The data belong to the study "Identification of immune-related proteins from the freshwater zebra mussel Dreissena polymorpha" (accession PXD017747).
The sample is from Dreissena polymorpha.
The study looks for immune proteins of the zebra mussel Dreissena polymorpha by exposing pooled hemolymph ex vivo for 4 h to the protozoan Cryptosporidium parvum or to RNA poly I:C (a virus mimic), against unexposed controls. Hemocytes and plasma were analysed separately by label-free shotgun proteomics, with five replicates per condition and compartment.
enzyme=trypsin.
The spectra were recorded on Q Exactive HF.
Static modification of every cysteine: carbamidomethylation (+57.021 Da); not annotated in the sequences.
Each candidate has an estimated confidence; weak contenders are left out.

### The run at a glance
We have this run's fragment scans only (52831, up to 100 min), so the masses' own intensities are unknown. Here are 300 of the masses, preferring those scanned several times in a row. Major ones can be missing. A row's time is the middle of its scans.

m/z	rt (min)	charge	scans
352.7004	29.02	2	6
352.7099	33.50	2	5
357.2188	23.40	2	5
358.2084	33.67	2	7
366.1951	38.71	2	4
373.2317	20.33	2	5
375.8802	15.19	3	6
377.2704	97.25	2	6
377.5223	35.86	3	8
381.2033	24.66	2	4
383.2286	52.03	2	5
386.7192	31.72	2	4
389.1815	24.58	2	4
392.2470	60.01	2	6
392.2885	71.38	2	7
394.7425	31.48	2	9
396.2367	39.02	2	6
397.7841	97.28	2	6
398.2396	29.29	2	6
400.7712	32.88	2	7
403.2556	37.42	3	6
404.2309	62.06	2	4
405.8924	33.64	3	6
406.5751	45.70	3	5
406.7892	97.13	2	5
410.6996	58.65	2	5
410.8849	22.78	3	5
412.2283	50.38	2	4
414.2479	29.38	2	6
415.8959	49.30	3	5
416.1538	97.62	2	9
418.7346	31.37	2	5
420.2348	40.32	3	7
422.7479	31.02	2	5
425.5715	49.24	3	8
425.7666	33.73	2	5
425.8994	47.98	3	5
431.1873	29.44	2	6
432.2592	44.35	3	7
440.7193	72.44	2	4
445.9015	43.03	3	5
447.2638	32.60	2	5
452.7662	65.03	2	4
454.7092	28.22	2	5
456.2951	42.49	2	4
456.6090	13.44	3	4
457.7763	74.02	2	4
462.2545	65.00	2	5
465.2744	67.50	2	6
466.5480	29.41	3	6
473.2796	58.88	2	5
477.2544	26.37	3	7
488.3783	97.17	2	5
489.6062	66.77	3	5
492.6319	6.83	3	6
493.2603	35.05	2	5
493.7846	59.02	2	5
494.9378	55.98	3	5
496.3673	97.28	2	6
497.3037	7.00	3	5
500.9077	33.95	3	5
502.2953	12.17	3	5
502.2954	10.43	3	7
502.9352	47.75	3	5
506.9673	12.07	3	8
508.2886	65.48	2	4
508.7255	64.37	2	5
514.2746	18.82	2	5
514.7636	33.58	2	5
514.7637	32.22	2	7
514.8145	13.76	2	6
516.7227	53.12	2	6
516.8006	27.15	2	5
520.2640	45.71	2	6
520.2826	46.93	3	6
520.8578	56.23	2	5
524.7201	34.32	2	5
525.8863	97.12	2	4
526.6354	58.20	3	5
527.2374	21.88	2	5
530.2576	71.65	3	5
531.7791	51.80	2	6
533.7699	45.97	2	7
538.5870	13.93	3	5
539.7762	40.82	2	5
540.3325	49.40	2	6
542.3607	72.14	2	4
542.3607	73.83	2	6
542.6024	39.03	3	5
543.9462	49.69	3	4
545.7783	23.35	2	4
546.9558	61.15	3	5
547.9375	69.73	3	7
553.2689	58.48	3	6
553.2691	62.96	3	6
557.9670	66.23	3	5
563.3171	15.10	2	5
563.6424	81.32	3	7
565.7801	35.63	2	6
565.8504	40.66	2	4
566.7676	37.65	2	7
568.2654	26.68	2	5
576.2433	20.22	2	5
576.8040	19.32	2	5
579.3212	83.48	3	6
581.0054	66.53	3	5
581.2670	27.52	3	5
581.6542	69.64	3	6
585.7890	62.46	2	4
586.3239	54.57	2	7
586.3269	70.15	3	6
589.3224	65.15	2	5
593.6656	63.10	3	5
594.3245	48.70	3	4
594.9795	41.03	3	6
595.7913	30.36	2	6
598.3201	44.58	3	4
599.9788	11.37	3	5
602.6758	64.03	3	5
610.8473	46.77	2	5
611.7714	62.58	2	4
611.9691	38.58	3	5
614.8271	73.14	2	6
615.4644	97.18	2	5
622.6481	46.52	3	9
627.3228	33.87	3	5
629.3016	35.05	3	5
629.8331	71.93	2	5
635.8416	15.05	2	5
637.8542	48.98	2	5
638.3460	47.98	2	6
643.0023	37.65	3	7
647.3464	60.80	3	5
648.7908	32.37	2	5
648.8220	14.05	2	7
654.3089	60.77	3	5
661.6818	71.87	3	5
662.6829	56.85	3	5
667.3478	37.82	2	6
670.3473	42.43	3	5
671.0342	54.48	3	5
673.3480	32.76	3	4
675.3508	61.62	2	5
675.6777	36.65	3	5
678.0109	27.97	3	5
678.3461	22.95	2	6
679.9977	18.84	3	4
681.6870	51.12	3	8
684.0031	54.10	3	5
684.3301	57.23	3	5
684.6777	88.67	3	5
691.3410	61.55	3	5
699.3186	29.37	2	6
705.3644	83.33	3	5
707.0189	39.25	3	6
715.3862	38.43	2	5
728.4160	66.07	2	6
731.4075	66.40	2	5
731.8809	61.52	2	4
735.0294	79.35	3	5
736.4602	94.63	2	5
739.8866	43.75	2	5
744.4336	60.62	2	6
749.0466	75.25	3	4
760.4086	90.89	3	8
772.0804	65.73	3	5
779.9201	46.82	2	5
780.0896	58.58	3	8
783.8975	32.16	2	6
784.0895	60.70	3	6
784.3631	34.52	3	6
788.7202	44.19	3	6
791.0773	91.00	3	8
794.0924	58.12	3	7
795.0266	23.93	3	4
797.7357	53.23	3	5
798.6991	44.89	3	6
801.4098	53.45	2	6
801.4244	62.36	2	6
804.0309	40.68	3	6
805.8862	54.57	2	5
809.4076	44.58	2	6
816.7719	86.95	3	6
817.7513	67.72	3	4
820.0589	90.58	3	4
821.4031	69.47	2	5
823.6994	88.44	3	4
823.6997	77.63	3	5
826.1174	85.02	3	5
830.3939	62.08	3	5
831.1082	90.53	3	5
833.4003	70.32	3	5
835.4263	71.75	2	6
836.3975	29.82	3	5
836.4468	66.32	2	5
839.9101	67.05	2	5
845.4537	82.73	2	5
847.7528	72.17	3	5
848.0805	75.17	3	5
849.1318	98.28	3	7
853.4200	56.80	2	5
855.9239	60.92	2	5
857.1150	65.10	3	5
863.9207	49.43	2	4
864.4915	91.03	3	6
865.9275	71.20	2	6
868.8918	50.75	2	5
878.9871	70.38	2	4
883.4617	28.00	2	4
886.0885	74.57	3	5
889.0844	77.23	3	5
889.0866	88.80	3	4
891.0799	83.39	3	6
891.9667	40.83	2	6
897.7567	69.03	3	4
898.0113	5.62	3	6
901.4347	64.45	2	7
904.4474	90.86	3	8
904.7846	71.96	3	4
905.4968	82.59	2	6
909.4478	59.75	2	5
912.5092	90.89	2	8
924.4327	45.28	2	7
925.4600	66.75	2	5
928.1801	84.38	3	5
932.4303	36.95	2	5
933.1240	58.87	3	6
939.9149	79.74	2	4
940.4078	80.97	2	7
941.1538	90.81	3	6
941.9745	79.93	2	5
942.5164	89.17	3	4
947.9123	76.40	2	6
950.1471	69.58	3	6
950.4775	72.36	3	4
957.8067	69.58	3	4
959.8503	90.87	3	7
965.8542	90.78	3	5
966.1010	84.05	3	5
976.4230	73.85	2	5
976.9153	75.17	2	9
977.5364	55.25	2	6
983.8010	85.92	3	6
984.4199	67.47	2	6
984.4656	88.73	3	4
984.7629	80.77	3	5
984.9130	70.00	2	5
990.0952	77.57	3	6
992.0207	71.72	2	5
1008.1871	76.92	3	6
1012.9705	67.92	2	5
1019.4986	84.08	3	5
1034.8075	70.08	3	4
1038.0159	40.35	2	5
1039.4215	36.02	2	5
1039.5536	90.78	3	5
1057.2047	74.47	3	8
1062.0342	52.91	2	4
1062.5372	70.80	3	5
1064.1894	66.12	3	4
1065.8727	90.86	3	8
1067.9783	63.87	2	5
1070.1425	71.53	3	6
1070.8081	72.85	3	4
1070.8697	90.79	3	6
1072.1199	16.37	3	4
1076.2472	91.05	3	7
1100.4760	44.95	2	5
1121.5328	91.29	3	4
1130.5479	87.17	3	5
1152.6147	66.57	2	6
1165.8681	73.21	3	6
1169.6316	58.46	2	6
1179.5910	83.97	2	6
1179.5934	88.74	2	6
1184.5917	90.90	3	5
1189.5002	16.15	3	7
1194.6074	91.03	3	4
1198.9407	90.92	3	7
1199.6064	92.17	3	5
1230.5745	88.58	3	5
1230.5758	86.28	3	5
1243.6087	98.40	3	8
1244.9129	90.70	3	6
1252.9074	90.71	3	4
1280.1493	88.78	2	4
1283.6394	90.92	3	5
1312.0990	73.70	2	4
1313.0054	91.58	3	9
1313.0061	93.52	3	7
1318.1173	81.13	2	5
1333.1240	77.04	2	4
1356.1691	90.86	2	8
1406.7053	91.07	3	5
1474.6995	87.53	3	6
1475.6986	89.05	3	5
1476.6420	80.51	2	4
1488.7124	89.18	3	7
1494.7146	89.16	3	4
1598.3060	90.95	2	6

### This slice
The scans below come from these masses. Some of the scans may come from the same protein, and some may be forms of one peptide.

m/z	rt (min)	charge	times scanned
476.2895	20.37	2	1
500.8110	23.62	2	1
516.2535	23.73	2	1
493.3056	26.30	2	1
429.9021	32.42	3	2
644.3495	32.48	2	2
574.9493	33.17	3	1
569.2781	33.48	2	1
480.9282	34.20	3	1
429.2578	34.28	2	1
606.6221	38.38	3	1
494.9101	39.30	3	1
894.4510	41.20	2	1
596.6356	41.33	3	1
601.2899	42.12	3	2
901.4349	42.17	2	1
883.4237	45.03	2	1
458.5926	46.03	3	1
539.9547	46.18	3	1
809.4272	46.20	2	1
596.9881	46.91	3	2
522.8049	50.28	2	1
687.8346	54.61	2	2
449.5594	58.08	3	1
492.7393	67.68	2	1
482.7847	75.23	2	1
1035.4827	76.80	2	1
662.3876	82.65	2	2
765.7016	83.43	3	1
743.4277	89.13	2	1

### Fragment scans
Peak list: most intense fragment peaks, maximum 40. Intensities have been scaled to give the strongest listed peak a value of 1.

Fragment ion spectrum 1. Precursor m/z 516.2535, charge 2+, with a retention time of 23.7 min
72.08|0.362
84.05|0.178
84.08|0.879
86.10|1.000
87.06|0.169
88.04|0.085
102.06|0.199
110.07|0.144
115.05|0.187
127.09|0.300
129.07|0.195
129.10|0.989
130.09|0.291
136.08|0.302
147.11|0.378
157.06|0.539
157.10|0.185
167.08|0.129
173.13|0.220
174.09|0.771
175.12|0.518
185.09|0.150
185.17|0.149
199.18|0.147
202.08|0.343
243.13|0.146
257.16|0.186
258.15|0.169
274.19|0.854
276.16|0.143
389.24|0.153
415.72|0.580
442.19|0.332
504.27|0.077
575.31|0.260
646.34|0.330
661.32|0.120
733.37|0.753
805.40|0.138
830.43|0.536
Plausible peptides: {"NSPSAADIEK": 0.99}
Protein: Large ribosomal subunit protein P2 (DPMN_033989, A0A9D4M6P6)
What each peak is: 84.05 [immonium E-18], 84.08 [immonium K-17], 86.10 [immonium L/I], 87.06 [a1], 88.04 [immonium D], 102.06 [immonium E], 129.10 [y1-18], 130.09 [y1-17], 147.11 [y1], 157.10 [internal SP-28], 167.08 [internal SP-18], 174.09 [a2], 185.09 [internal SP], 202.08 [b2], 243.13 [internal IE], 258.15 [y2-18], 276.16 [y2], 389.24 [y3], 415.72 [y8^2], 442.19 [internal PSAAD], 504.27 [y4], 575.31 [y5], 646.34 [y6], 733.37 [y7], 830.43 [y8]

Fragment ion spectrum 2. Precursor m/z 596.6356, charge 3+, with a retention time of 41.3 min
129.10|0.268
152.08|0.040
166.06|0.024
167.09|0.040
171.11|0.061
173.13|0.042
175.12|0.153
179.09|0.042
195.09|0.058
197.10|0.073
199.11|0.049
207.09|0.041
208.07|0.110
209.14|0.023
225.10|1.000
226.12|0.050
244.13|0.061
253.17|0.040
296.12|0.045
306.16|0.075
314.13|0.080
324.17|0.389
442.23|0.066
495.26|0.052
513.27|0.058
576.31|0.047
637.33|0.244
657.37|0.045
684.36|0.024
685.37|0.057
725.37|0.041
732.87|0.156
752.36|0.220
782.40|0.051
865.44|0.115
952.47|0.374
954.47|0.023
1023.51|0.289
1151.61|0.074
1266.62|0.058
Plausible peptides: {"SHVPTDKASIDSFVER": 0.99}
Protein: Uncharacterized protein (DPMN_084086, A0A9D4BI99)
What each peak is: 171.11 [internal PT-28], 175.12 [y1], 197.10 [a2], 199.11 [internal PT], 207.09 [b2-18], 225.10 [b2], 244.13 [internal DK], 296.12 [internal PTD-18], 306.16 [b3-18], 314.13 [internal PTD], 324.17 [b3], 442.23 [internal PTDK], 513.27 [internal PTDKA], 576.31 [y10^2], 637.33 [y5], 732.87 [y13^2], 752.36 [y6], 782.40 [y14^2], 865.44 [y7], 952.47 [y8], 1023.51 [y9], 1151.61 [y10], 1266.62 [y11]

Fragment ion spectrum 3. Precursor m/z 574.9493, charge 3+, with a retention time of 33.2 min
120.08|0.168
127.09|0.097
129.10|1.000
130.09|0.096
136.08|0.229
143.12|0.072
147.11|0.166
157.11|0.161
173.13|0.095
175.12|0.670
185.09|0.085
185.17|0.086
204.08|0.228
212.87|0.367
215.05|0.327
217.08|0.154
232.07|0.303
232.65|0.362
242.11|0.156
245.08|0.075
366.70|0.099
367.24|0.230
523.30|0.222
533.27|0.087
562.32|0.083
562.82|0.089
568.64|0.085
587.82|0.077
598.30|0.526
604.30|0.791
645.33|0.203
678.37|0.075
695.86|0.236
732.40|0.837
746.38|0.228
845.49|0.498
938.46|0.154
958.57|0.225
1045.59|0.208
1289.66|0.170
Plausible peptides: {"ACTTDESLIKAQTER": 0.99}
Protein: Uncharacterized protein (DPMN_084086, A0A9D4BI99)
What each peak is: 157.11 [y1-18], 175.12 [y1], 204.08 [a2], 217.08 [internal TD], 232.07 [b2], 245.08 [internal DE], 366.70 [y6^2], 523.30 [y9^2], 533.27 [y4], 587.82 [y10^2], 604.30 [y5], 645.33 [y11^2], 695.86 [y12^2], 732.40 [y6], 746.38 [y13^2], 845.49 [y7], 958.57 [y8], 1045.59 [y9], 1289.66 [y11]

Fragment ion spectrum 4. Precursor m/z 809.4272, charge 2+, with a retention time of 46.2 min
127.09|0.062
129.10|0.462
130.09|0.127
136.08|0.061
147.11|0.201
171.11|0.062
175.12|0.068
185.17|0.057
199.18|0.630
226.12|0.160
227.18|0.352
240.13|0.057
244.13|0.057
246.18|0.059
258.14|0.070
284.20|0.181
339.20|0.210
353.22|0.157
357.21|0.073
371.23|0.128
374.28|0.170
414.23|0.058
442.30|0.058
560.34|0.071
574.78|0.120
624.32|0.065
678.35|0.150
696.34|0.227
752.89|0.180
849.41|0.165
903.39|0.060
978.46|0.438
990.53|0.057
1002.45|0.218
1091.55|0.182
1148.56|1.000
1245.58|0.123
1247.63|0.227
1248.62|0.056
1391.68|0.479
Plausible peptides: {"ILGSVGIECEADKVK": 0.99}
Protein: Large ribosomal subunit protein P2 (DPMN_033989, A0A9D4M6P6)
What each peak is: 129.10 [y1-18], 130.09 [y1-17], 147.11 [y1], 171.11 [internal LG], 199.18 [a2], 227.18 [b2], 240.13 [internal LGS-18], 244.13 [internal DK], 246.18 [y2], 258.14 [internal LGS], 284.20 [b3], 353.22 [b4-18], 357.21 [internal LGSV], 371.23 [b4], 374.28 [y3], 414.23 [internal ADKV], 560.34 [y5], 574.78 [y10^2], 624.32 [y11^2], 696.34 [y13^2], 752.89 [y14^2], 849.41 [y7], 978.46 [y8], 1091.55 [y9], 1148.56 [y10], 1247.63 [y11], 1391.68 [y13]

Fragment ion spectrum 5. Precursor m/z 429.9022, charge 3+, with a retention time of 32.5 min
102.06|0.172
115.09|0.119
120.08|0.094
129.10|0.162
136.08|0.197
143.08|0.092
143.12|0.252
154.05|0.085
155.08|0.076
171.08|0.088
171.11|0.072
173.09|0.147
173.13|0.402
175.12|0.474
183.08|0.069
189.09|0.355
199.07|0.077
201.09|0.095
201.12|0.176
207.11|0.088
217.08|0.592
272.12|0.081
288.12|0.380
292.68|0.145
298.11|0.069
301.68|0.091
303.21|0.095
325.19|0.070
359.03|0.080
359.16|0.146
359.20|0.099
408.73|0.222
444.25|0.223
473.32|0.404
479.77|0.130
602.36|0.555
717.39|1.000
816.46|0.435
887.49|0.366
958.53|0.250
Plausible peptides: {"LSEAAVDEGLKR": 0.99}
Protein: Uncharacterized protein (DPMN_084086, A0A9D4BI99)
What each peak is: 102.06 [immonium E], 115.09 [internal AA-28], 143.08 [internal AA], 143.12 [internal AV-28], 171.11 [internal AV], 173.09 [internal EA-28], 173.13 [a2], 175.12 [y1], 183.08 [internal EA-18], 189.09 [internal SE-28], 199.07 [internal SE-18], 201.09 [internal EA], 201.12 [b2], 217.08 [internal SE], 272.12 [internal EAA], 288.12 [internal SEA], 292.68 [y5-18^2], 301.68 [y5^2], 303.21 [y2], 359.16 [internal SEAA], 359.20 [y6^2], 408.73 [y7^2], 444.25 [y8^2], 473.32 [y4], 479.77 [y9^2], 602.36 [y5], 717.39 [y6], 816.46 [y7], 887.49 [y8], 958.53 [y9]

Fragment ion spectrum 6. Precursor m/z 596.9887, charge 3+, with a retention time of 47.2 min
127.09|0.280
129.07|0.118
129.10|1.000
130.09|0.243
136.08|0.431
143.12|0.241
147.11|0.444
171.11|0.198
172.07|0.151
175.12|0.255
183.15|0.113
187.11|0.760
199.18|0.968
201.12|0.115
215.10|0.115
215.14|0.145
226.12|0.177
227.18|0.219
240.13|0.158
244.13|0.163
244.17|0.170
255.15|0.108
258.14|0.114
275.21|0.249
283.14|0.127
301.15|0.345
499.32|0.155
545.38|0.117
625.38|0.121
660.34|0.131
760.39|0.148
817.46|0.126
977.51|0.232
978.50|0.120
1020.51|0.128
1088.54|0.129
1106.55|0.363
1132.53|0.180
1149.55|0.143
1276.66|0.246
Plausible peptides: {"ILGSVGIECEADK(+43.01)VKK": 0.35}
Protein: Large ribosomal subunit protein P2 (DPMN_033989, A0A9D4M6P6), if the peptide is right
What each peak is: 129.10 [y1-18], 130.09 [y1-17], 147.11 [y1], 199.18 [a2], 226.12 [internal GSV-18], 227.18 [b2], 240.13 [internal LGS-18], 244.13 [internal GSV], 258.14 [internal LGS], 275.21 [y2], 301.15 [internal GSVG], 545.38 [y4], 660.34 [y11^2], 1020.51 [y8], 1132.53 [y9-17], 1149.55 [y9]

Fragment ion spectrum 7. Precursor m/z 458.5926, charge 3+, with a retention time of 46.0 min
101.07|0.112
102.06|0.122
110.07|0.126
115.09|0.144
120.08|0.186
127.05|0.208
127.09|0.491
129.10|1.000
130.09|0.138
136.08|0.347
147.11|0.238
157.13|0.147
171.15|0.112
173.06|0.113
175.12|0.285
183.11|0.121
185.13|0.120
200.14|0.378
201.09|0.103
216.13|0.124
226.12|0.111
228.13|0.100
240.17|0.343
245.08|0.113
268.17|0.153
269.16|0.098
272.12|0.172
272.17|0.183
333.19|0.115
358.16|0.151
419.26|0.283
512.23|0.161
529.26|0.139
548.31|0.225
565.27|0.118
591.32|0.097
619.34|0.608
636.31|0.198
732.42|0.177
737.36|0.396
Plausible peptides: {"K(+43.01)LEDLIAEGSKK": 0.85, "(+43.01)-KLEDLIAEGSKK": 0.05}
Protein: Large ribosomal subunit protein P2 (DPMN_033989, A0A9D4M6P6)
What each peak is (first sequence): 102.06 [immonium E], 129.10 [y1-18], 130.09 [y1-17], 147.11 [y1], 268.17 [b2-17], 358.16 [internal LED], 419.26 [y4], 512.23 [b4-17], 529.26 [b4], 548.31 [y5], 619.34 [y6], 732.42 [y7]

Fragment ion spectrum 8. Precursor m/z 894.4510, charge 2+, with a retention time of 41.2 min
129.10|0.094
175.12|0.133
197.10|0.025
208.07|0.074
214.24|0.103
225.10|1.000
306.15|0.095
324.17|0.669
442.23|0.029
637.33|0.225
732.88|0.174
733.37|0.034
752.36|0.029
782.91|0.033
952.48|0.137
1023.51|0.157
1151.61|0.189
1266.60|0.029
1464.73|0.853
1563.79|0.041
The same neutral mass as scan 2, at another charge and at about the same time. The peaks in common include scan 2's b2, b3, y1, y5, y6, y9 and y10.
Plausible peptides: {"SHVPTDKASIDSFVER": 0.99}
Protein: Uncharacterized protein (DPMN_084086, A0A9D4BI99)
What each peak is: 175.12 [y1], 197.10 [a2], 225.10 [b2], 306.15 [b3-18], 324.17 [b3], 442.23 [internal PTDK], 637.33 [y5], 752.36 [y6], 1023.51 [y9], 1151.61 [y10], 1464.73 [y13], 1563.79 [y14]

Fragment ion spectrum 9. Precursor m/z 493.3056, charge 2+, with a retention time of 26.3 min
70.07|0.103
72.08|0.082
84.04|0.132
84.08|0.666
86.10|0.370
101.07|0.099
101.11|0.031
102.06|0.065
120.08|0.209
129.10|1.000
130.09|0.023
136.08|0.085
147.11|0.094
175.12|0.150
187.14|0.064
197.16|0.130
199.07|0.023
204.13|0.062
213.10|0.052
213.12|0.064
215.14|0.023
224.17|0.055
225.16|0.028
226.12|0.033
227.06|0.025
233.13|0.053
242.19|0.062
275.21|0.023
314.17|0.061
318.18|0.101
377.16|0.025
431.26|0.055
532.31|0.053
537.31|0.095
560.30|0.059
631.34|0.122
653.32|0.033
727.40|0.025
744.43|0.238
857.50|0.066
Plausible peptides: {"KIIAELNGK": 0.99}
Protein: Large ribosomal subunit protein P2 (DPMN_033989, A0A9D4M6P6)
What each peak is: 84.04 [immonium E-18], 84.08 [immonium K-17], 86.10 [immonium L/I], 101.11 [a1], 102.06 [immonium E], 129.10 [y1-18], 130.09 [y1-17], 147.11 [y1], 204.13 [y2], 224.17 [b2-18], 225.16 [b2-17], 242.19 [b2], 314.17 [internal IAE], 318.18 [y3], 431.26 [y4], 560.30 [y5], 631.34 [y6], 727.40 [y7-17], 744.43 [y7], 857.50 [y8]

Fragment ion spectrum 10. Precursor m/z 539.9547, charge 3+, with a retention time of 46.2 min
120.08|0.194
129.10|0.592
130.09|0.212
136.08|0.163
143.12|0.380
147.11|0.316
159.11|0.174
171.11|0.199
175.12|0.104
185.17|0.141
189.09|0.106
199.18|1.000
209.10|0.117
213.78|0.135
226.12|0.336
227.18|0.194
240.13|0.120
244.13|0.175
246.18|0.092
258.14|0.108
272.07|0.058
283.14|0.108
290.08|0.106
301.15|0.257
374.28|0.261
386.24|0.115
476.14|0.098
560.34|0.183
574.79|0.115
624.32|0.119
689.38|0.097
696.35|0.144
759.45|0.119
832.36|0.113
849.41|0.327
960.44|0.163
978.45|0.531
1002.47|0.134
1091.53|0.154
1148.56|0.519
The same neutral mass as scan 4, in a different charge state and at about the same time. Recurring here: that scan's y5, y7, y8, y9, y10, y10^2, y11^2 and y13^2.
Plausible peptides: {"ILGSVGIECEADKVK": 0.99}
Protein: Large ribosomal subunit protein P2 (DPMN_033989, A0A9D4M6P6)
What each peak is: 129.10 [y1-18], 130.09 [y1-17], 143.12 [internal LG-28], 147.11 [y1], 171.11 [internal LG], 199.18 [a2], 227.18 [b2], 240.13 [internal LGS-18], 244.13 [internal DK], 246.18 [y2], 258.14 [internal LGS], 272.07 [internal EC-18], 290.08 [internal EC], 301.15 [internal GSVG], 374.28 [y3], 476.14 [internal CEAD], 560.34 [y5], 574.79 [y10^2], 624.32 [y11^2], 689.38 [y6], 696.35 [y13^2], 849.41 [y7], 960.44 [y8-18], 978.45 [y8], 1091.53 [y9], 1148.56 [y10]

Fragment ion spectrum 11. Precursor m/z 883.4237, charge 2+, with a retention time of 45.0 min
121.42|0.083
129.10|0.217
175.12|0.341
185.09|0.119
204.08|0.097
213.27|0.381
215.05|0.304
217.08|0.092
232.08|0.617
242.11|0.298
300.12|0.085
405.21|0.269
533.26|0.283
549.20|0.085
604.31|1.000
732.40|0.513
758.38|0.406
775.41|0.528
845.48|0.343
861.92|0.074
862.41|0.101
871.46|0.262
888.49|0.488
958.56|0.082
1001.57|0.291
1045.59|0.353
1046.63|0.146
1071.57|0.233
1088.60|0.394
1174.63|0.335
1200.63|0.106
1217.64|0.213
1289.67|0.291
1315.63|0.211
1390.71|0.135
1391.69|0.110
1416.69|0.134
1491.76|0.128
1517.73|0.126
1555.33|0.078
Against scan 3, this peptide measures about 43.01 Da heavier. Shared peaks include scan 3's b2, y1, y4 and y5. Moved by the same mass: scan 3's y6 to 775.41, y7 to 888.49, y8 to 1001.57, y9 to 1088.60.
Plausible peptides: {"ACTTDESLIK(+43.01)AQTER": 0.90}
Protein: Uncharacterized protein (DPMN_084086, A0A9D4BI99)
What each peak is: 175.12 [y1], 204.08 [a2], 217.08 [internal TD], 232.08 [b2], 405.21 [y3], 533.26 [y4], 549.20 [b5], 604.31 [y5], 758.38 [y6-17], 775.41 [y6], 871.46 [y7-17], 888.49 [y7], 1001.57 [y8], 1071.57 [y9-17], 1088.60 [y9], 1200.63 [y10-17], 1217.64 [y10], 1315.63 [y11-17], 1416.69 [y12-17], 1517.73 [y13-17]

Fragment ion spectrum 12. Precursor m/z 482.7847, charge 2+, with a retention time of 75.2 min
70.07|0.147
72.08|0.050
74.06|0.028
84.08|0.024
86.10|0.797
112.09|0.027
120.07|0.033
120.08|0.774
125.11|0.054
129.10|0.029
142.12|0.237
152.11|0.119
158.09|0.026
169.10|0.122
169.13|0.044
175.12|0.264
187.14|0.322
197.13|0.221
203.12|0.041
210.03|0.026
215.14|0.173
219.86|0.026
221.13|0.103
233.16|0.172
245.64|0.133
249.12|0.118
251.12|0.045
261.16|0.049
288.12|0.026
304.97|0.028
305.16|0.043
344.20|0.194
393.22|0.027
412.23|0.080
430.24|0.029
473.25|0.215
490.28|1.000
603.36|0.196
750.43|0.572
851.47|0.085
Plausible peptides: {"LTFLPAFR": 0.99}
Protein: Fibronectin type III-like domain-containing protein (DPMN_050007, A0A9D4HLU8)
What each peak is: 70.07 [immonium P], 74.06 [immonium T], 86.10 [immonium L/I], 112.09 [immonium R-17], 120.08 [immonium F], 158.09 [y1-17], 169.10 [internal PA], 175.12 [y1], 187.14 [a2], 197.13 [b2-18], 215.14 [b2], 221.13 [internal TF-28], 233.16 [internal FL-28], 245.64 [y4^2], 249.12 [internal TF], 261.16 [internal FL], 305.16 [y2-17], 344.20 [b3-18], 393.22 [y3], 473.25 [y4-17], 490.28 [y4], 603.36 [y5], 750.43 [y6], 851.47 [y7]

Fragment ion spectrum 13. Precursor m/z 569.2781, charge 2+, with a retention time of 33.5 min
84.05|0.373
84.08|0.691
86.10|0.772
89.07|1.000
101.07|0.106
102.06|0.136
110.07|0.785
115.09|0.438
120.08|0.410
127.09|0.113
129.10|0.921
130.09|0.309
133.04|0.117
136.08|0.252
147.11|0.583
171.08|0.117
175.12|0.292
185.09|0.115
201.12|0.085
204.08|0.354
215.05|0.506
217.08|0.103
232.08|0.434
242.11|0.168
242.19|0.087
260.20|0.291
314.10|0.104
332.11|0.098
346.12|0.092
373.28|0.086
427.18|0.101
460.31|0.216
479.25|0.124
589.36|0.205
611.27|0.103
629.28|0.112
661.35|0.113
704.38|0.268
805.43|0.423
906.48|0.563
Relative to scan 3, the neutral mass is about 585.28 Da lighter. Shared peaks include scan 3's b2. Moved by the same mass: scan 3's y6 to 147.11 (y1 here), y7 to 260.20 (y2 here), y8 to 373.28 (y3 here), y9 to 460.31 (y4 here), y11 to 704.38 (y6 here).
Plausible peptides: {"ACTTDESLIK": 0.99}
Protein: Uncharacterized protein (DPMN_084086, A0A9D4BI99)
What each peak is: 84.05 [immonium E-18], 84.08 [immonium K-17], 86.10 [immonium L/I], 102.06 [immonium E], 129.10 [y1-18], 130.09 [y1-17], 133.04 [immonium C(cam)], 147.11 [y1], 204.08 [a2], 232.08 [b2], 242.19 [y2-18], 260.20 [y2], 314.10 [internal DES-18], 332.11 [internal DES], 346.12 [internal TDE], 373.28 [y3], 460.31 [y4], 589.36 [y5], 704.38 [y6], 805.43 [y7], 906.48 [y8]

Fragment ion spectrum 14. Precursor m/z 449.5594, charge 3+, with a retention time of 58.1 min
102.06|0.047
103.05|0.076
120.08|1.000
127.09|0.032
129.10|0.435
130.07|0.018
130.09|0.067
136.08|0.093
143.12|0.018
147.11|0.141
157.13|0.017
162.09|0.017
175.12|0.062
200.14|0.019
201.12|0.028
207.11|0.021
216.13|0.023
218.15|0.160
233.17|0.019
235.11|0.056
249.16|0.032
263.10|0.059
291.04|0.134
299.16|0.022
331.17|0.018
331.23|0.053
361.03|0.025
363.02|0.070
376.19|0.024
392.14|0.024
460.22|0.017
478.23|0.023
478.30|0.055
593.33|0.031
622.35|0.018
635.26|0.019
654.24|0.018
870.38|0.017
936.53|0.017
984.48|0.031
Plausible peptides: {"FSKDFEDFIAK": 0.99}
Protein: mitogen-activated protein kinase kinase (DPMN_024512, A0A9D4LP16)
What each peak is: 102.06 [immonium E], 120.08 [immonium F], 129.10 [y1-18], 130.09 [y1-17], 147.11 [y1], 200.14 [y2-18], 201.12 [y2-17], 207.11 [a2], 216.13 [internal SK], 218.15 [y2], 235.11 [b2], 263.10 [internal DF], 331.23 [y3], 376.19 [internal DFI], 392.14 [internal DFE], 460.22 [b4-18], 478.23 [b4], 478.30 [y4], 593.33 [y5], 984.48 [y8]

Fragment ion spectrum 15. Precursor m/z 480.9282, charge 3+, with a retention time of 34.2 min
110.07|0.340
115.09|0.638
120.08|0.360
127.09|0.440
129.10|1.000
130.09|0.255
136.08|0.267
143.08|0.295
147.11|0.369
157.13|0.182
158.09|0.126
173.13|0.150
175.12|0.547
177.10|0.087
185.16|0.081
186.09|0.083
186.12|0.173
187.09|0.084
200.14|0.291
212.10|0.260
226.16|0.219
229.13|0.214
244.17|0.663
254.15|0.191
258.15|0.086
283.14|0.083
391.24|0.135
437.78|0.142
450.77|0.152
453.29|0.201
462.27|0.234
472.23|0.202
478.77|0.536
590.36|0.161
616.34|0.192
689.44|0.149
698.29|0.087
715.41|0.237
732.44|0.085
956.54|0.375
Plausible peptides: {"AANLDPEDKVIQK": 0.90}
Protein: peptidylprolyl isomerase (DPMN_100765, A0A9D4LHI0)
What each peak is: 115.09 [a2], 129.10 [y1-18], 130.09 [y1-17], 143.08 [b2], 147.11 [y1], 229.13 [a3], 244.17 [y4^2], 258.15 [y2-17], 478.77 [y8^2], 956.54 [y8]

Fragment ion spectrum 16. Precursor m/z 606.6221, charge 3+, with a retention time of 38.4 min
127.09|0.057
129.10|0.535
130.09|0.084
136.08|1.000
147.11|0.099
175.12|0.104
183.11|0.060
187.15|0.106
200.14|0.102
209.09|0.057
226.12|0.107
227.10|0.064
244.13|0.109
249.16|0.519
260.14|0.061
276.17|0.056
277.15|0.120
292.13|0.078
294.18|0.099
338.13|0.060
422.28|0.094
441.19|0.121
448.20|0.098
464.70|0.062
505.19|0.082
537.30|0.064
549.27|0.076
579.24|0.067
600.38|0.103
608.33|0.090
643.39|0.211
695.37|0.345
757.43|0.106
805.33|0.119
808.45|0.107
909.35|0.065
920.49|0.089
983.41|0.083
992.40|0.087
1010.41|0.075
Plausible peptides: {"M(+15.99)GYHPGSYTLSADKFK": 0.99}
Protein: Uncharacterized protein (DPMN_084086, A0A9D4BI99)
What each peak is: 129.10 [y1-18], 130.09 [y1-17], 136.08 [immonium Y], 147.11 [y1], 244.13 [internal DK], 276.17 [y2-18], 277.15 [y2-17], 294.18 [y2], 422.28 [y3], 441.19 [b4-64], 505.19 [b4], 537.30 [y4], 608.33 [y5], 695.37 [y6], 808.45 [y7], 909.35 [b8], 992.40 [b9-18], 1010.41 [b9]

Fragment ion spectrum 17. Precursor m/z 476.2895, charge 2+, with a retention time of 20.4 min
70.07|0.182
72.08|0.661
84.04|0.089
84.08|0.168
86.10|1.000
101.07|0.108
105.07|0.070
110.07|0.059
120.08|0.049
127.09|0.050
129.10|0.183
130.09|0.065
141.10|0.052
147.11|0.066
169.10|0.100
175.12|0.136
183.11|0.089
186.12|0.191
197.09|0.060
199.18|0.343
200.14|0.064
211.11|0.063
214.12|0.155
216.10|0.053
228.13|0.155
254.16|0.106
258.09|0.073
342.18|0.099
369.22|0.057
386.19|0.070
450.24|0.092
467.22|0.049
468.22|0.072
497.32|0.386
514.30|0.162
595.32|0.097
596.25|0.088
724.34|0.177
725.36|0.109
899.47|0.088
Plausible peptides: {"LNNIPRPK": 0.98}
Protein: Uncharacterized protein (DPMN_084086, A0A9D4BI99)
What each peak is: 70.07 [immonium P], 84.08 [immonium K-17], 86.10 [immonium L/I], 129.10 [y1-18], 130.09 [y1-17], 147.11 [y1], 200.14 [a2], 211.11 [b2-17], 228.13 [b2], 342.18 [b3], 497.32 [y4]

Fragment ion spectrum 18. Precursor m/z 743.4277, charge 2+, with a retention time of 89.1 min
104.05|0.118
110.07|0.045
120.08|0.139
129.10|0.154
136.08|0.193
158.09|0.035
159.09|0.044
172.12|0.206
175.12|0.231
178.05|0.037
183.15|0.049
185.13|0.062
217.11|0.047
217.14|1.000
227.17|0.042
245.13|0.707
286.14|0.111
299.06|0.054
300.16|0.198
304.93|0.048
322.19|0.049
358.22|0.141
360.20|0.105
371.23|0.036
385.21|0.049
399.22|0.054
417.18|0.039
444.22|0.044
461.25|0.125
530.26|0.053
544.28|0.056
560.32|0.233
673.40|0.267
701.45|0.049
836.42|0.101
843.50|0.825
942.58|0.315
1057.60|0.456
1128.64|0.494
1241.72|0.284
Plausible peptides: {"MIIADVVAIVTGGAR": 0.99}
Protein: 15-hydroxyprostaglandin dehydrogenase [NAD(+)] (DPMN_112901, A0A9D4KH61)
What each peak is: 104.05 [immonium M], 158.09 [y1-17], 175.12 [y1], 185.13 [internal IA], 217.14 [a2], 227.17 [internal II], 245.13 [b2], 286.14 [internal ADV], 300.16 [internal IAD], 358.22 [b3], 360.20 [y4], 371.23 [internal IVTG], 385.21 [internal ADVV], 399.22 [internal IADV], 444.22 [y5-17], 461.25 [y5], 544.28 [b5], 560.32 [y6], 673.40 [y7], 843.50 [y9], 942.58 [y10], 1057.60 [y11], 1128.64 [y12], 1241.72 [y13]

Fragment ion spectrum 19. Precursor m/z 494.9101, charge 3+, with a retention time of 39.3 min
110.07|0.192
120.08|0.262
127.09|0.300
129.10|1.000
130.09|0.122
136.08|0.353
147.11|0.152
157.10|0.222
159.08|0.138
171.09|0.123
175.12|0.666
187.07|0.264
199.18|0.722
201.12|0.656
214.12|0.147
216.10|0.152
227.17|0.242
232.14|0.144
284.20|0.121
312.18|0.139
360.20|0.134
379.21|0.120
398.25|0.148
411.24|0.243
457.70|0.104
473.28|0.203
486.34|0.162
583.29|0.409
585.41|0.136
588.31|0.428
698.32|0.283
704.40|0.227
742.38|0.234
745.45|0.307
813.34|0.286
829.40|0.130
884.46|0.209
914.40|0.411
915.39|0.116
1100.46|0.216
Plausible peptides: {"LLGVGETDDGDVHR": 0.99}
Protein: Tumor protein p53-inducible protein 11 (DPMN_100338, A0A9D4LGM6)
What each peak is: 110.07 [immonium H], 175.12 [y1], 199.18 [a2], 214.12 [internal GVG], 227.17 [b2], 284.20 [b3], 312.18 [y2], 411.24 [y3], 457.70 [y8^2], 583.29 [y5], 698.32 [y6], 813.34 [y7], 914.40 [y8], 1100.46 [y10]

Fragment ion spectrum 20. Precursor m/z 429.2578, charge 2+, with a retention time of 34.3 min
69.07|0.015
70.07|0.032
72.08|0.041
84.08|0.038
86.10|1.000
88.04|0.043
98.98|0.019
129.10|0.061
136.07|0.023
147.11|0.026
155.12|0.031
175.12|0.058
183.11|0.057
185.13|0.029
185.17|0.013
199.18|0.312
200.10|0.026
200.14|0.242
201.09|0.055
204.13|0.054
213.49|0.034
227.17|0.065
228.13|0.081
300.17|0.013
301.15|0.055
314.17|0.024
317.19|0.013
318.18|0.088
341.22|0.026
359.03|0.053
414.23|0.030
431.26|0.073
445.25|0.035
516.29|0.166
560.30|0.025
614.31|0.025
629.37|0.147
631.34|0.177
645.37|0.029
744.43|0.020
Compared with scan 9, the neutral mass is about 128.10 Da lighter. The peaks in common include that scan's y1, y2, y3, y4, y5 and y6.
Plausible peptides: {"IIAELNGK": 0.99}
Protein: Large ribosomal subunit protein P2 (DPMN_033989, A0A9D4M6P6)
What each peak is: 84.08 [immonium K-17], 86.10 [immonium L/I], 129.10 [y1-18], 147.11 [y1], 185.13 [internal IA], 199.18 [a2], 200.14 [internal LN-28], 201.09 [internal AE], 204.13 [y2], 227.17 [b2], 228.13 [internal LN], 300.17 [y3-18], 301.15 [y3-17], 314.17 [internal IAE], 318.18 [y3], 414.23 [y4-17], 431.26 [y4], 560.30 [y5], 614.31 [y6-17], 631.34 [y6]

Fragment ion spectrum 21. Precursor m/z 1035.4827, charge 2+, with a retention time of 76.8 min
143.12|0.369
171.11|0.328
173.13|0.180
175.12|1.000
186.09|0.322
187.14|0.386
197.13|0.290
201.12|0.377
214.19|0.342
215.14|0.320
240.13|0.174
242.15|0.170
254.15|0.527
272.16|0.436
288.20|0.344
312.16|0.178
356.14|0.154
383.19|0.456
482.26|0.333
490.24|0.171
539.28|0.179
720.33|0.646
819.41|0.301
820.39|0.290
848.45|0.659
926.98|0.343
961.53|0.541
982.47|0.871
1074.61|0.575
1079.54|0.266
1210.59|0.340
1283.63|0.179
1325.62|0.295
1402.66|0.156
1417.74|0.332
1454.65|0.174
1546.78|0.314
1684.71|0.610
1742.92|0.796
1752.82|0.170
Plausible peptides: {"GLTIDDEDN(+0.98)IYVTEWER selected as M+1": 0.90}
Protein: Uncharacterized protein (DPMN_125413, A0A9D4GY80)
What each peak is: 143.12 [a2], 171.11 [b2], 173.13 [internal VT-28], 175.12 [y1], 187.14 [internal LT-28], 197.13 [internal LT-18], 201.12 [internal VT], 215.14 [internal LT], 254.15 [b3-18], 272.16 [b3], 482.26 [b5-18], 490.24 [y3], 539.28 [y8-18^2], 720.33 [y5], 819.41 [y6], 982.47 [y7], 1210.59 [y9], 1325.62 [y10], 1454.65 [y11], 1684.71 [y13]

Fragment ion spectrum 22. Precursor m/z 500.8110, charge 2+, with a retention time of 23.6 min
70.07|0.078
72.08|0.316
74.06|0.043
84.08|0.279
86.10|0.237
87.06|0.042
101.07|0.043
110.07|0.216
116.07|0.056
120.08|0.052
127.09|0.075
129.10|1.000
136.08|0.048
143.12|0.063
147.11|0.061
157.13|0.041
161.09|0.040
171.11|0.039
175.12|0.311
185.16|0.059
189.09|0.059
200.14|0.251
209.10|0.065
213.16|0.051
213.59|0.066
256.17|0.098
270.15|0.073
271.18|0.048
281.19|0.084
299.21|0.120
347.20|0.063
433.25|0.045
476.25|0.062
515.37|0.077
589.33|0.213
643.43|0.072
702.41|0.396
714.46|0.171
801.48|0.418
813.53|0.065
Plausible peptides: {"AKVILETAR": 0.99}
Protein: Uncharacterized protein (DPMN_084086, A0A9D4BI99)
What each peak is: 72.08 [immonium V], 74.06 [immonium T], 84.08 [immonium K-17], 86.10 [immonium L/I], 175.12 [y1], 185.16 [internal VI-28], 200.14 [b2], 213.16 [internal VI], 281.19 [b3-18], 299.21 [b3], 347.20 [y3], 476.25 [y4], 589.33 [y5], 702.41 [y6], 801.48 [y7]

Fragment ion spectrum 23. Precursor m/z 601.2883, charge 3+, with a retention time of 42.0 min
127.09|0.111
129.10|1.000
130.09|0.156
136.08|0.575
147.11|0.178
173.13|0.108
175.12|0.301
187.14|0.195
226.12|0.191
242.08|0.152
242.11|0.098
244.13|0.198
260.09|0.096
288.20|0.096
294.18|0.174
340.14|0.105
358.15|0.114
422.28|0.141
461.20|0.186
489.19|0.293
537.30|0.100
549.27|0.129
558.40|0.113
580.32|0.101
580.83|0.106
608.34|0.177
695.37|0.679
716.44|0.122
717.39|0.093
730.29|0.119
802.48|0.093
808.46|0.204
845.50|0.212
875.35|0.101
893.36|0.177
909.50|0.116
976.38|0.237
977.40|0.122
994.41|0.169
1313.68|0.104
Compared with scan 16, the neutral mass is about 16.00 Da lighter. The peaks in common include scan 16's y1, y2, y3, y4, y5, y6 and y7. Shifted by that mass: scan 16's b4 to 489.19, b8 to 893.36, b9 to 994.41.
Plausible peptides: {"MGYHPGSYTLSADKFK": 0.99}
Protein: Uncharacterized protein (DPMN_084086, A0A9D4BI99)
What each peak is: 129.10 [y1-18], 130.09 [y1-17], 136.08 [immonium Y], 147.11 [y1], 242.11 [internal PGS], 244.13 [internal DK], 294.18 [y2], 358.15 [internal GYH], 422.28 [y3], 461.20 [a4], 489.19 [b4], 537.30 [y4], 608.34 [y5], 695.37 [y6], 730.29 [b7], 808.46 [y7], 875.35 [b8-18], 893.36 [b8], 909.50 [y8], 994.41 [b9], 1313.68 [y12]

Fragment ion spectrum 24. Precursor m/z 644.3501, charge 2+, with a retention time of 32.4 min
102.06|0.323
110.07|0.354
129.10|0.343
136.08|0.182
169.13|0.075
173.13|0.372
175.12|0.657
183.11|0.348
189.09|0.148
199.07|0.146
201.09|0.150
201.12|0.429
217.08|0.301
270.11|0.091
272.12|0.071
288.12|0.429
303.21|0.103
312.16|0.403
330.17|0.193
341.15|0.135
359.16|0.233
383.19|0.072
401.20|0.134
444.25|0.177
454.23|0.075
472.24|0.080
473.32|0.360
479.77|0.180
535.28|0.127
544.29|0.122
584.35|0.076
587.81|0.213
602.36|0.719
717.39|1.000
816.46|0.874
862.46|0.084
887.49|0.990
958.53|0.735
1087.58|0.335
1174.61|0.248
Same neutral mass as scan 5, at another charge and at about the same time. Shared peaks include that scan's y4, y5, y6, y7, y8, y8^2, y9 and y9^2.
Plausible peptides: {"LSEAAVDEGLKR": 0.99}
Protein: Uncharacterized protein (DPMN_084086, A0A9D4BI99)
What each peak is: 102.06 [immonium E], 173.13 [a2], 175.12 [y1], 183.11 [b2-18], 189.09 [internal SE-28], 199.07 [internal SE-18], 201.09 [internal EA], 201.12 [b2], 217.08 [internal SE], 270.11 [internal SEA-18], 272.12 [internal EAA], 288.12 [internal SEA], 303.21 [y2], 312.16 [b3-18], 330.17 [b3], 359.16 [internal SEAA], 383.19 [b4-18], 401.20 [b4], 444.25 [y8^2], 454.23 [b5-18], 472.24 [b5], 473.32 [y4], 479.77 [y9^2], 535.28 [y10-18^2], 544.29 [y10^2], 584.35 [y5-18], 587.81 [y11^2], 602.36 [y5], 717.39 [y6], 816.46 [y7], 887.49 [y8], 958.53 [y9], 1087.58 [y10], 1174.61 [y11]

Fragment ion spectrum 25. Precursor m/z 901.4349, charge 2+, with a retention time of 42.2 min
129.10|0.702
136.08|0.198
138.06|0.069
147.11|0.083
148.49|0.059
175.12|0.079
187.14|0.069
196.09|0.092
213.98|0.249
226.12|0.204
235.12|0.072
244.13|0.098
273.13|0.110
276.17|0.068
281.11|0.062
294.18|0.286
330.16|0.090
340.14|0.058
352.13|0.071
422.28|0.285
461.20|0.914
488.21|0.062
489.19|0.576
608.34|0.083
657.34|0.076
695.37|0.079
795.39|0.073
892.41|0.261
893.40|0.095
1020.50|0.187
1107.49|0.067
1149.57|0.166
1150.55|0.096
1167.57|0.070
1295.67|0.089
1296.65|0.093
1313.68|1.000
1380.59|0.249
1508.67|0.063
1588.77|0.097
Same neutral mass as scan 23, in a different charge state and at about the same time. The peaks in common include that scan's b4, y1, y2, y3, y5, y6 and y12.
Plausible peptides: {"MGYHPGSYTLSADKFK": 0.90}
Protein: Uncharacterized protein (DPMN_084086, A0A9D4BI99)
What each peak is: 129.10 [y1-18], 136.08 [immonium Y], 147.11 [y1], 235.12 [internal HP], 244.13 [internal DK], 276.17 [y2-18], 294.18 [y2], 352.13 [b3], 422.28 [y3], 461.20 [a4], 489.19 [b4], 608.34 [y5], 657.34 [y12^2], 695.37 [y6], 892.41 [p-18^2], 1107.49 [b10], 1295.67 [y12-18], 1296.65 [y12-17], 1313.68 [y12], 1380.59 [b13], 1508.67 [b14]

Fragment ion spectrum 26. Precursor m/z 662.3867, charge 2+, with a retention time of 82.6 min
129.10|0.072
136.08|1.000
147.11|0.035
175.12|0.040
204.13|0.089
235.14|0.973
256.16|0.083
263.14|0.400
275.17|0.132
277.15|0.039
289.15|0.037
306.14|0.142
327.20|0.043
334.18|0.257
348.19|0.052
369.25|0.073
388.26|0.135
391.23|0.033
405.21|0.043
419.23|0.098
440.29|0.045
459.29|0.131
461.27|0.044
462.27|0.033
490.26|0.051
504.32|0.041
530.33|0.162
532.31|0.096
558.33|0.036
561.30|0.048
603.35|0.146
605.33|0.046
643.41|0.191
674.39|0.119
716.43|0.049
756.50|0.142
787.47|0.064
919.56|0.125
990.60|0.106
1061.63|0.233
Plausible peptides: {"YVAAYLLAALAGK": 0.99}
Protein: Large ribosomal subunit protein P2 (DPMN_033989, A0A9D4M6P6)
What each peak is: 129.10 [y1-18], 136.08 [immonium Y], 147.11 [y1], 204.13 [y2], 235.14 [a2], 256.16 [internal LAA], 263.14 [b2], 275.17 [y3], 277.15 [internal YL], 306.14 [internal AAY], 327.20 [internal AALA], 334.18 [b3], 348.19 [internal AYL], 369.25 [internal LLAA], 388.26 [y4], 405.21 [b4], 419.23 [internal AAYL], 459.29 [y5], 461.27 [internal AYLL], 530.33 [y6], 643.41 [y7], 756.50 [y8], 919.56 [y9], 990.60 [y10], 1061.63 [y11]

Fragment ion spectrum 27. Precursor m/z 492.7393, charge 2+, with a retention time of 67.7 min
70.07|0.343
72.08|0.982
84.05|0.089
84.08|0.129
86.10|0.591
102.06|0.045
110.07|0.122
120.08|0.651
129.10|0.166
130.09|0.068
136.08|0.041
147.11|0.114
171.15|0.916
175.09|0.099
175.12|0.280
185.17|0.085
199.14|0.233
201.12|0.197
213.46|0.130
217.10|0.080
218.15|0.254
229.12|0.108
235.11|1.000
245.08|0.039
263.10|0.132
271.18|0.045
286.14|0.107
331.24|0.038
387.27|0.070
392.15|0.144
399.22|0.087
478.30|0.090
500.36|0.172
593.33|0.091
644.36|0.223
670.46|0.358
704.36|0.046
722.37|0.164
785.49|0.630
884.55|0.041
Relative to scan 14, this peptide measures about 362.19 Da lighter. Shared peaks include that scan's y1, y2, y3, y4 and y5.
Plausible peptides: {"DFEDFIAK": 0.99}
Protein: mitogen-activated protein kinase kinase (DPMN_024512, A0A9D4LP16)
What each peak is: 84.05 [immonium E-18], 84.08 [immonium K-17], 86.10 [immonium L/I], 102.06 [immonium E], 120.08 [immonium F], 129.10 [y1-18], 130.09 [y1-17], 147.11 [y1], 201.12 [y2-17], 218.15 [y2], 235.11 [a2], 263.10 [b2], 331.24 [y3], 392.15 [b3], 478.30 [y4], 593.33 [y5], 704.36 [y6-18], 722.37 [y6]
Probably mixed in: VVDGLLVLR, 2+, precursor 492.32. Ions: 175.12 [y1], 199.14 [b2], 387.27 [y3], 500.36 [y4], 670.46 [y6], 785.49 [y7], 884.55 [y8]

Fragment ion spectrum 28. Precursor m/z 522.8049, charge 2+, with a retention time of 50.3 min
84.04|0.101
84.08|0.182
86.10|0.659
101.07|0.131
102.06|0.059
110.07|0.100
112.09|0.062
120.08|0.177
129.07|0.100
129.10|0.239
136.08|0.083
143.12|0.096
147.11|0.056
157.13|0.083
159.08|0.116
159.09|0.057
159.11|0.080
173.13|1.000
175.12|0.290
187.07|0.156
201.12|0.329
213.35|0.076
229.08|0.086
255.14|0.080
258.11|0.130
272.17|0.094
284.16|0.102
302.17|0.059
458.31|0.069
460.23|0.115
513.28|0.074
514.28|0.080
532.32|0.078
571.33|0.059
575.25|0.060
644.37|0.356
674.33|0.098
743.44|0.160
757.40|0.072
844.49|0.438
Plausible peptides: {"TVTVGEVLAR": 0.99}
Protein: Uncharacterized protein (DPMN_083212, A0A9D4BI75)
What each peak is: 84.04 [immonium E-18], 86.10 [immonium L/I], 102.06 [immonium E], 112.09 [immonium R-17], 159.08 [internal GE-28], 173.13 [a2], 175.12 [y1], 187.07 [internal GE], 201.12 [b2], 284.16 [b3-18], 302.17 [b3], 458.31 [y4], 644.37 [y6], 743.44 [y7], 844.49 [y8]

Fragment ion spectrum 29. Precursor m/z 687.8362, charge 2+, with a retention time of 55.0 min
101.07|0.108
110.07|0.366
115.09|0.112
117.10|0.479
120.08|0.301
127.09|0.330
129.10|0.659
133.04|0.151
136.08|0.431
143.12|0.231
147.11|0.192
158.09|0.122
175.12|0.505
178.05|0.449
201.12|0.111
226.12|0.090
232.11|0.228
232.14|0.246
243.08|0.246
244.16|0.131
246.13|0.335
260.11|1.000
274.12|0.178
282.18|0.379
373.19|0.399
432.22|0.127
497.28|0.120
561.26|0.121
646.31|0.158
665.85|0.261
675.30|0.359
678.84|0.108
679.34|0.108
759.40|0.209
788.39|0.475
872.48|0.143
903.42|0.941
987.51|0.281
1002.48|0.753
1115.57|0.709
Plausible peptides: {"VCLVDINEAEGR": 0.99}
Protein: 15-hydroxyprostaglandin dehydrogenase [NAD(+)] (DPMN_112901, A0A9D4KH61)
What each peak is: 133.04 [immonium C(cam)], 158.09 [y1-17], 175.12 [y1], 232.11 [a2], 232.14 [y2], 246.13 [internal CL-28], 260.11 [b2], 274.12 [internal CL], 373.19 [b3], 432.22 [y4], 561.26 [y5], 675.30 [y6], 678.84 [p-18^2], 679.34 [p-18^2 13C], 788.39 [y7], 903.42 [y8], 1002.48 [y9], 1115.57 [y10]

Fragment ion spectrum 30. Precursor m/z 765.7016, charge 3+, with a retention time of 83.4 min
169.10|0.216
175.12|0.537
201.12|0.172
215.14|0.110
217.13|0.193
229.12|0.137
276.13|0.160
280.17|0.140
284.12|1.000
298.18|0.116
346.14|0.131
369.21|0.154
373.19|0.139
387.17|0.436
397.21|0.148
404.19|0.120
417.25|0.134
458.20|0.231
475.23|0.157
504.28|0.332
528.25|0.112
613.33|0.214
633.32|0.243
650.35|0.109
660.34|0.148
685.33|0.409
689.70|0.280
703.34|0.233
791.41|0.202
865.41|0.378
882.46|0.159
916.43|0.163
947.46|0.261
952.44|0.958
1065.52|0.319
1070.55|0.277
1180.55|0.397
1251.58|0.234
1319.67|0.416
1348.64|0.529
Plausible peptides: {"QFQALDPFPADLSTMESLER": 0.99}
Protein: Uncharacterized protein (DPMN_084086, A0A9D4BI99)
What each peak is: 169.10 [internal PA], 175.12 [y1], 201.12 [internal LS], 229.12 [internal LD], 276.13 [b2], 284.12 [internal PAD], 387.17 [b3-17], 397.21 [internal ALDP], 404.19 [b3], 417.25 [y3], 458.20 [b4-17], 475.23 [b4], 504.28 [y4], 528.25 [internal PFPAD], 633.32 [y5], 685.33 [b6-18], 703.34 [b6], 865.41 [y7], 947.46 [b8], 952.44 [y8], 1065.52 [y9], 1180.55 [y10], 1251.58 [y11], 1348.64 [y12]

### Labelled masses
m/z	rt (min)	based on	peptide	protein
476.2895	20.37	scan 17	LNNIPRPK	Uncharacterized protein (A0A9D4BI99)
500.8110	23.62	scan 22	AKVILETAR	Uncharacterized protein (A0A9D4BI99)
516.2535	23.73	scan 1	NSPSAADIEK	Large ribosomal subunit protein P2 (A0A9D4M6P6)
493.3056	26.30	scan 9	KIIAELNGK	Large ribosomal subunit protein P2 (A0A9D4M6P6)
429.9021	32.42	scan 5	LSEAAVDEGLKR	Uncharacterized protein (A0A9D4BI99)
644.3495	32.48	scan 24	LSEAAVDEGLKR	Uncharacterized protein (A0A9D4BI99)
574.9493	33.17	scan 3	ACTTDESLIKAQTER	Uncharacterized protein (A0A9D4BI99)
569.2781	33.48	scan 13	ACTTDESLIK	Uncharacterized protein (A0A9D4BI99)
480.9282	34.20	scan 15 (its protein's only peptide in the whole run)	AANLDPEDKVIQK	peptidylprolyl isomerase (A0A9D4LHI0) (rests on one peptide)
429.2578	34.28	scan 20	IIAELNGK	Large ribosomal subunit protein P2 (A0A9D4M6P6)
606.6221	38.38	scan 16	M(+15.99)GYHPGSYTLSADKFK	Uncharacterized protein (A0A9D4BI99)
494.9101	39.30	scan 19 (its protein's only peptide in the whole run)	LLGVGETDDGDVHR	Tumor protein p53-inducible protein 11 (A0A9D4LGM6) (rests on one peptide)
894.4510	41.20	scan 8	SHVPTDKASIDSFVER	Uncharacterized protein (A0A9D4BI99)
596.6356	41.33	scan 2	SHVPTDKASIDSFVER	Uncharacterized protein (A0A9D4BI99)
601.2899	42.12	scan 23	MGYHPGSYTLSADKFK	Uncharacterized protein (A0A9D4BI99)
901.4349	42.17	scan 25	MGYHPGSYTLSADKFK	Uncharacterized protein (A0A9D4BI99)
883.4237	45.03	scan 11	ACTTDESLIK(+43.01)AQTER	Uncharacterized protein (A0A9D4BI99)
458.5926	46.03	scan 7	K(+43.01)LEDLIAEGSKK (site uncertain)	Large ribosomal subunit protein P2 (A0A9D4M6P6)
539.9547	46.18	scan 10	ILGSVGIECEADKVK	Large ribosomal subunit protein P2 (A0A9D4M6P6)
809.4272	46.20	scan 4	ILGSVGIECEADKVK	Large ribosomal subunit protein P2 (A0A9D4M6P6)
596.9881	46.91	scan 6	ILGSVGIECEADK(+43.01)VKK (only a guess)	Large ribosomal subunit protein P2 (A0A9D4M6P6), if the peptide is right
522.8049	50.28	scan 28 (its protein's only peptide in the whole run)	TVTVGEVLAR	Uncharacterized protein (A0A9D4BI75) (rests on one peptide)
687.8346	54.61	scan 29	VCLVDINEAEGR	15-hydroxyprostaglandin dehydrogenase [NAD(+)] (A0A9D4KH61)
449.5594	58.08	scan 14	FSKDFEDFIAK	mitogen-activated protein kinase kinase (A0A9D4LP16)
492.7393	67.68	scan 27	DFEDFIAK	mitogen-activated protein kinase kinase (A0A9D4LP16)
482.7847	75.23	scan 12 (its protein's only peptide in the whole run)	LTFLPAFR	Fibronectin type III-like domain-containing protein (A0A9D4HLU8) (rests on one peptide)
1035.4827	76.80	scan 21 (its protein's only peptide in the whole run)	GLTIDDEDN(+0.98)IYVTEWER selected as M+1	Uncharacterized protein (A0A9D4GY80) (rests on one peptide)
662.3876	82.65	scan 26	YVAAYLLAALAGK	Large ribosomal subunit protein P2 (A0A9D4M6P6)
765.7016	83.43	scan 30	QFQALDPFPADLSTMESLER	Uncharacterized protein (A0A9D4BI99)
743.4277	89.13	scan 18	MIIADVVAIVTGGAR	15-hydroxyprostaglandin dehydrogenase [NAD(+)] (A0A9D4KH61)

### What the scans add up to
- Scans 1, 4, 7, 9, 10, 20 and 26: 6 peptides of Large ribosomal subunit protein P2 (DPMN_033989, A0A9D4M6P6). These scans cover residues 3-61 of its 118 residues. Scan 6 may belong here too.
- Scans 2, 3, 5, 8, 11, 13, 16, 17, 22, 23, 24, 25 and 30: 8 peptides of Uncharacterized protein (DPMN_084086, A0A9D4BI99). These scans cover residues 52-66, 70-85, 132-151, 155-170, 189-208 and 216-224 of its 233 residues.
- Scans 14 and 27: 2 peptides of mitogen-activated protein kinase kinase (DPMN_024512, A0A9D4LP16). These scans cover residues 285-295 of its 343 residues.
- Scans 18 and 29: 2 peptides of 15-hydroxyprostaglandin dehydrogenase [NAD(+)] (DPMN_112901, A0A9D4KH61). These scans cover residues 1-15 and 32-43 of its 262 residues.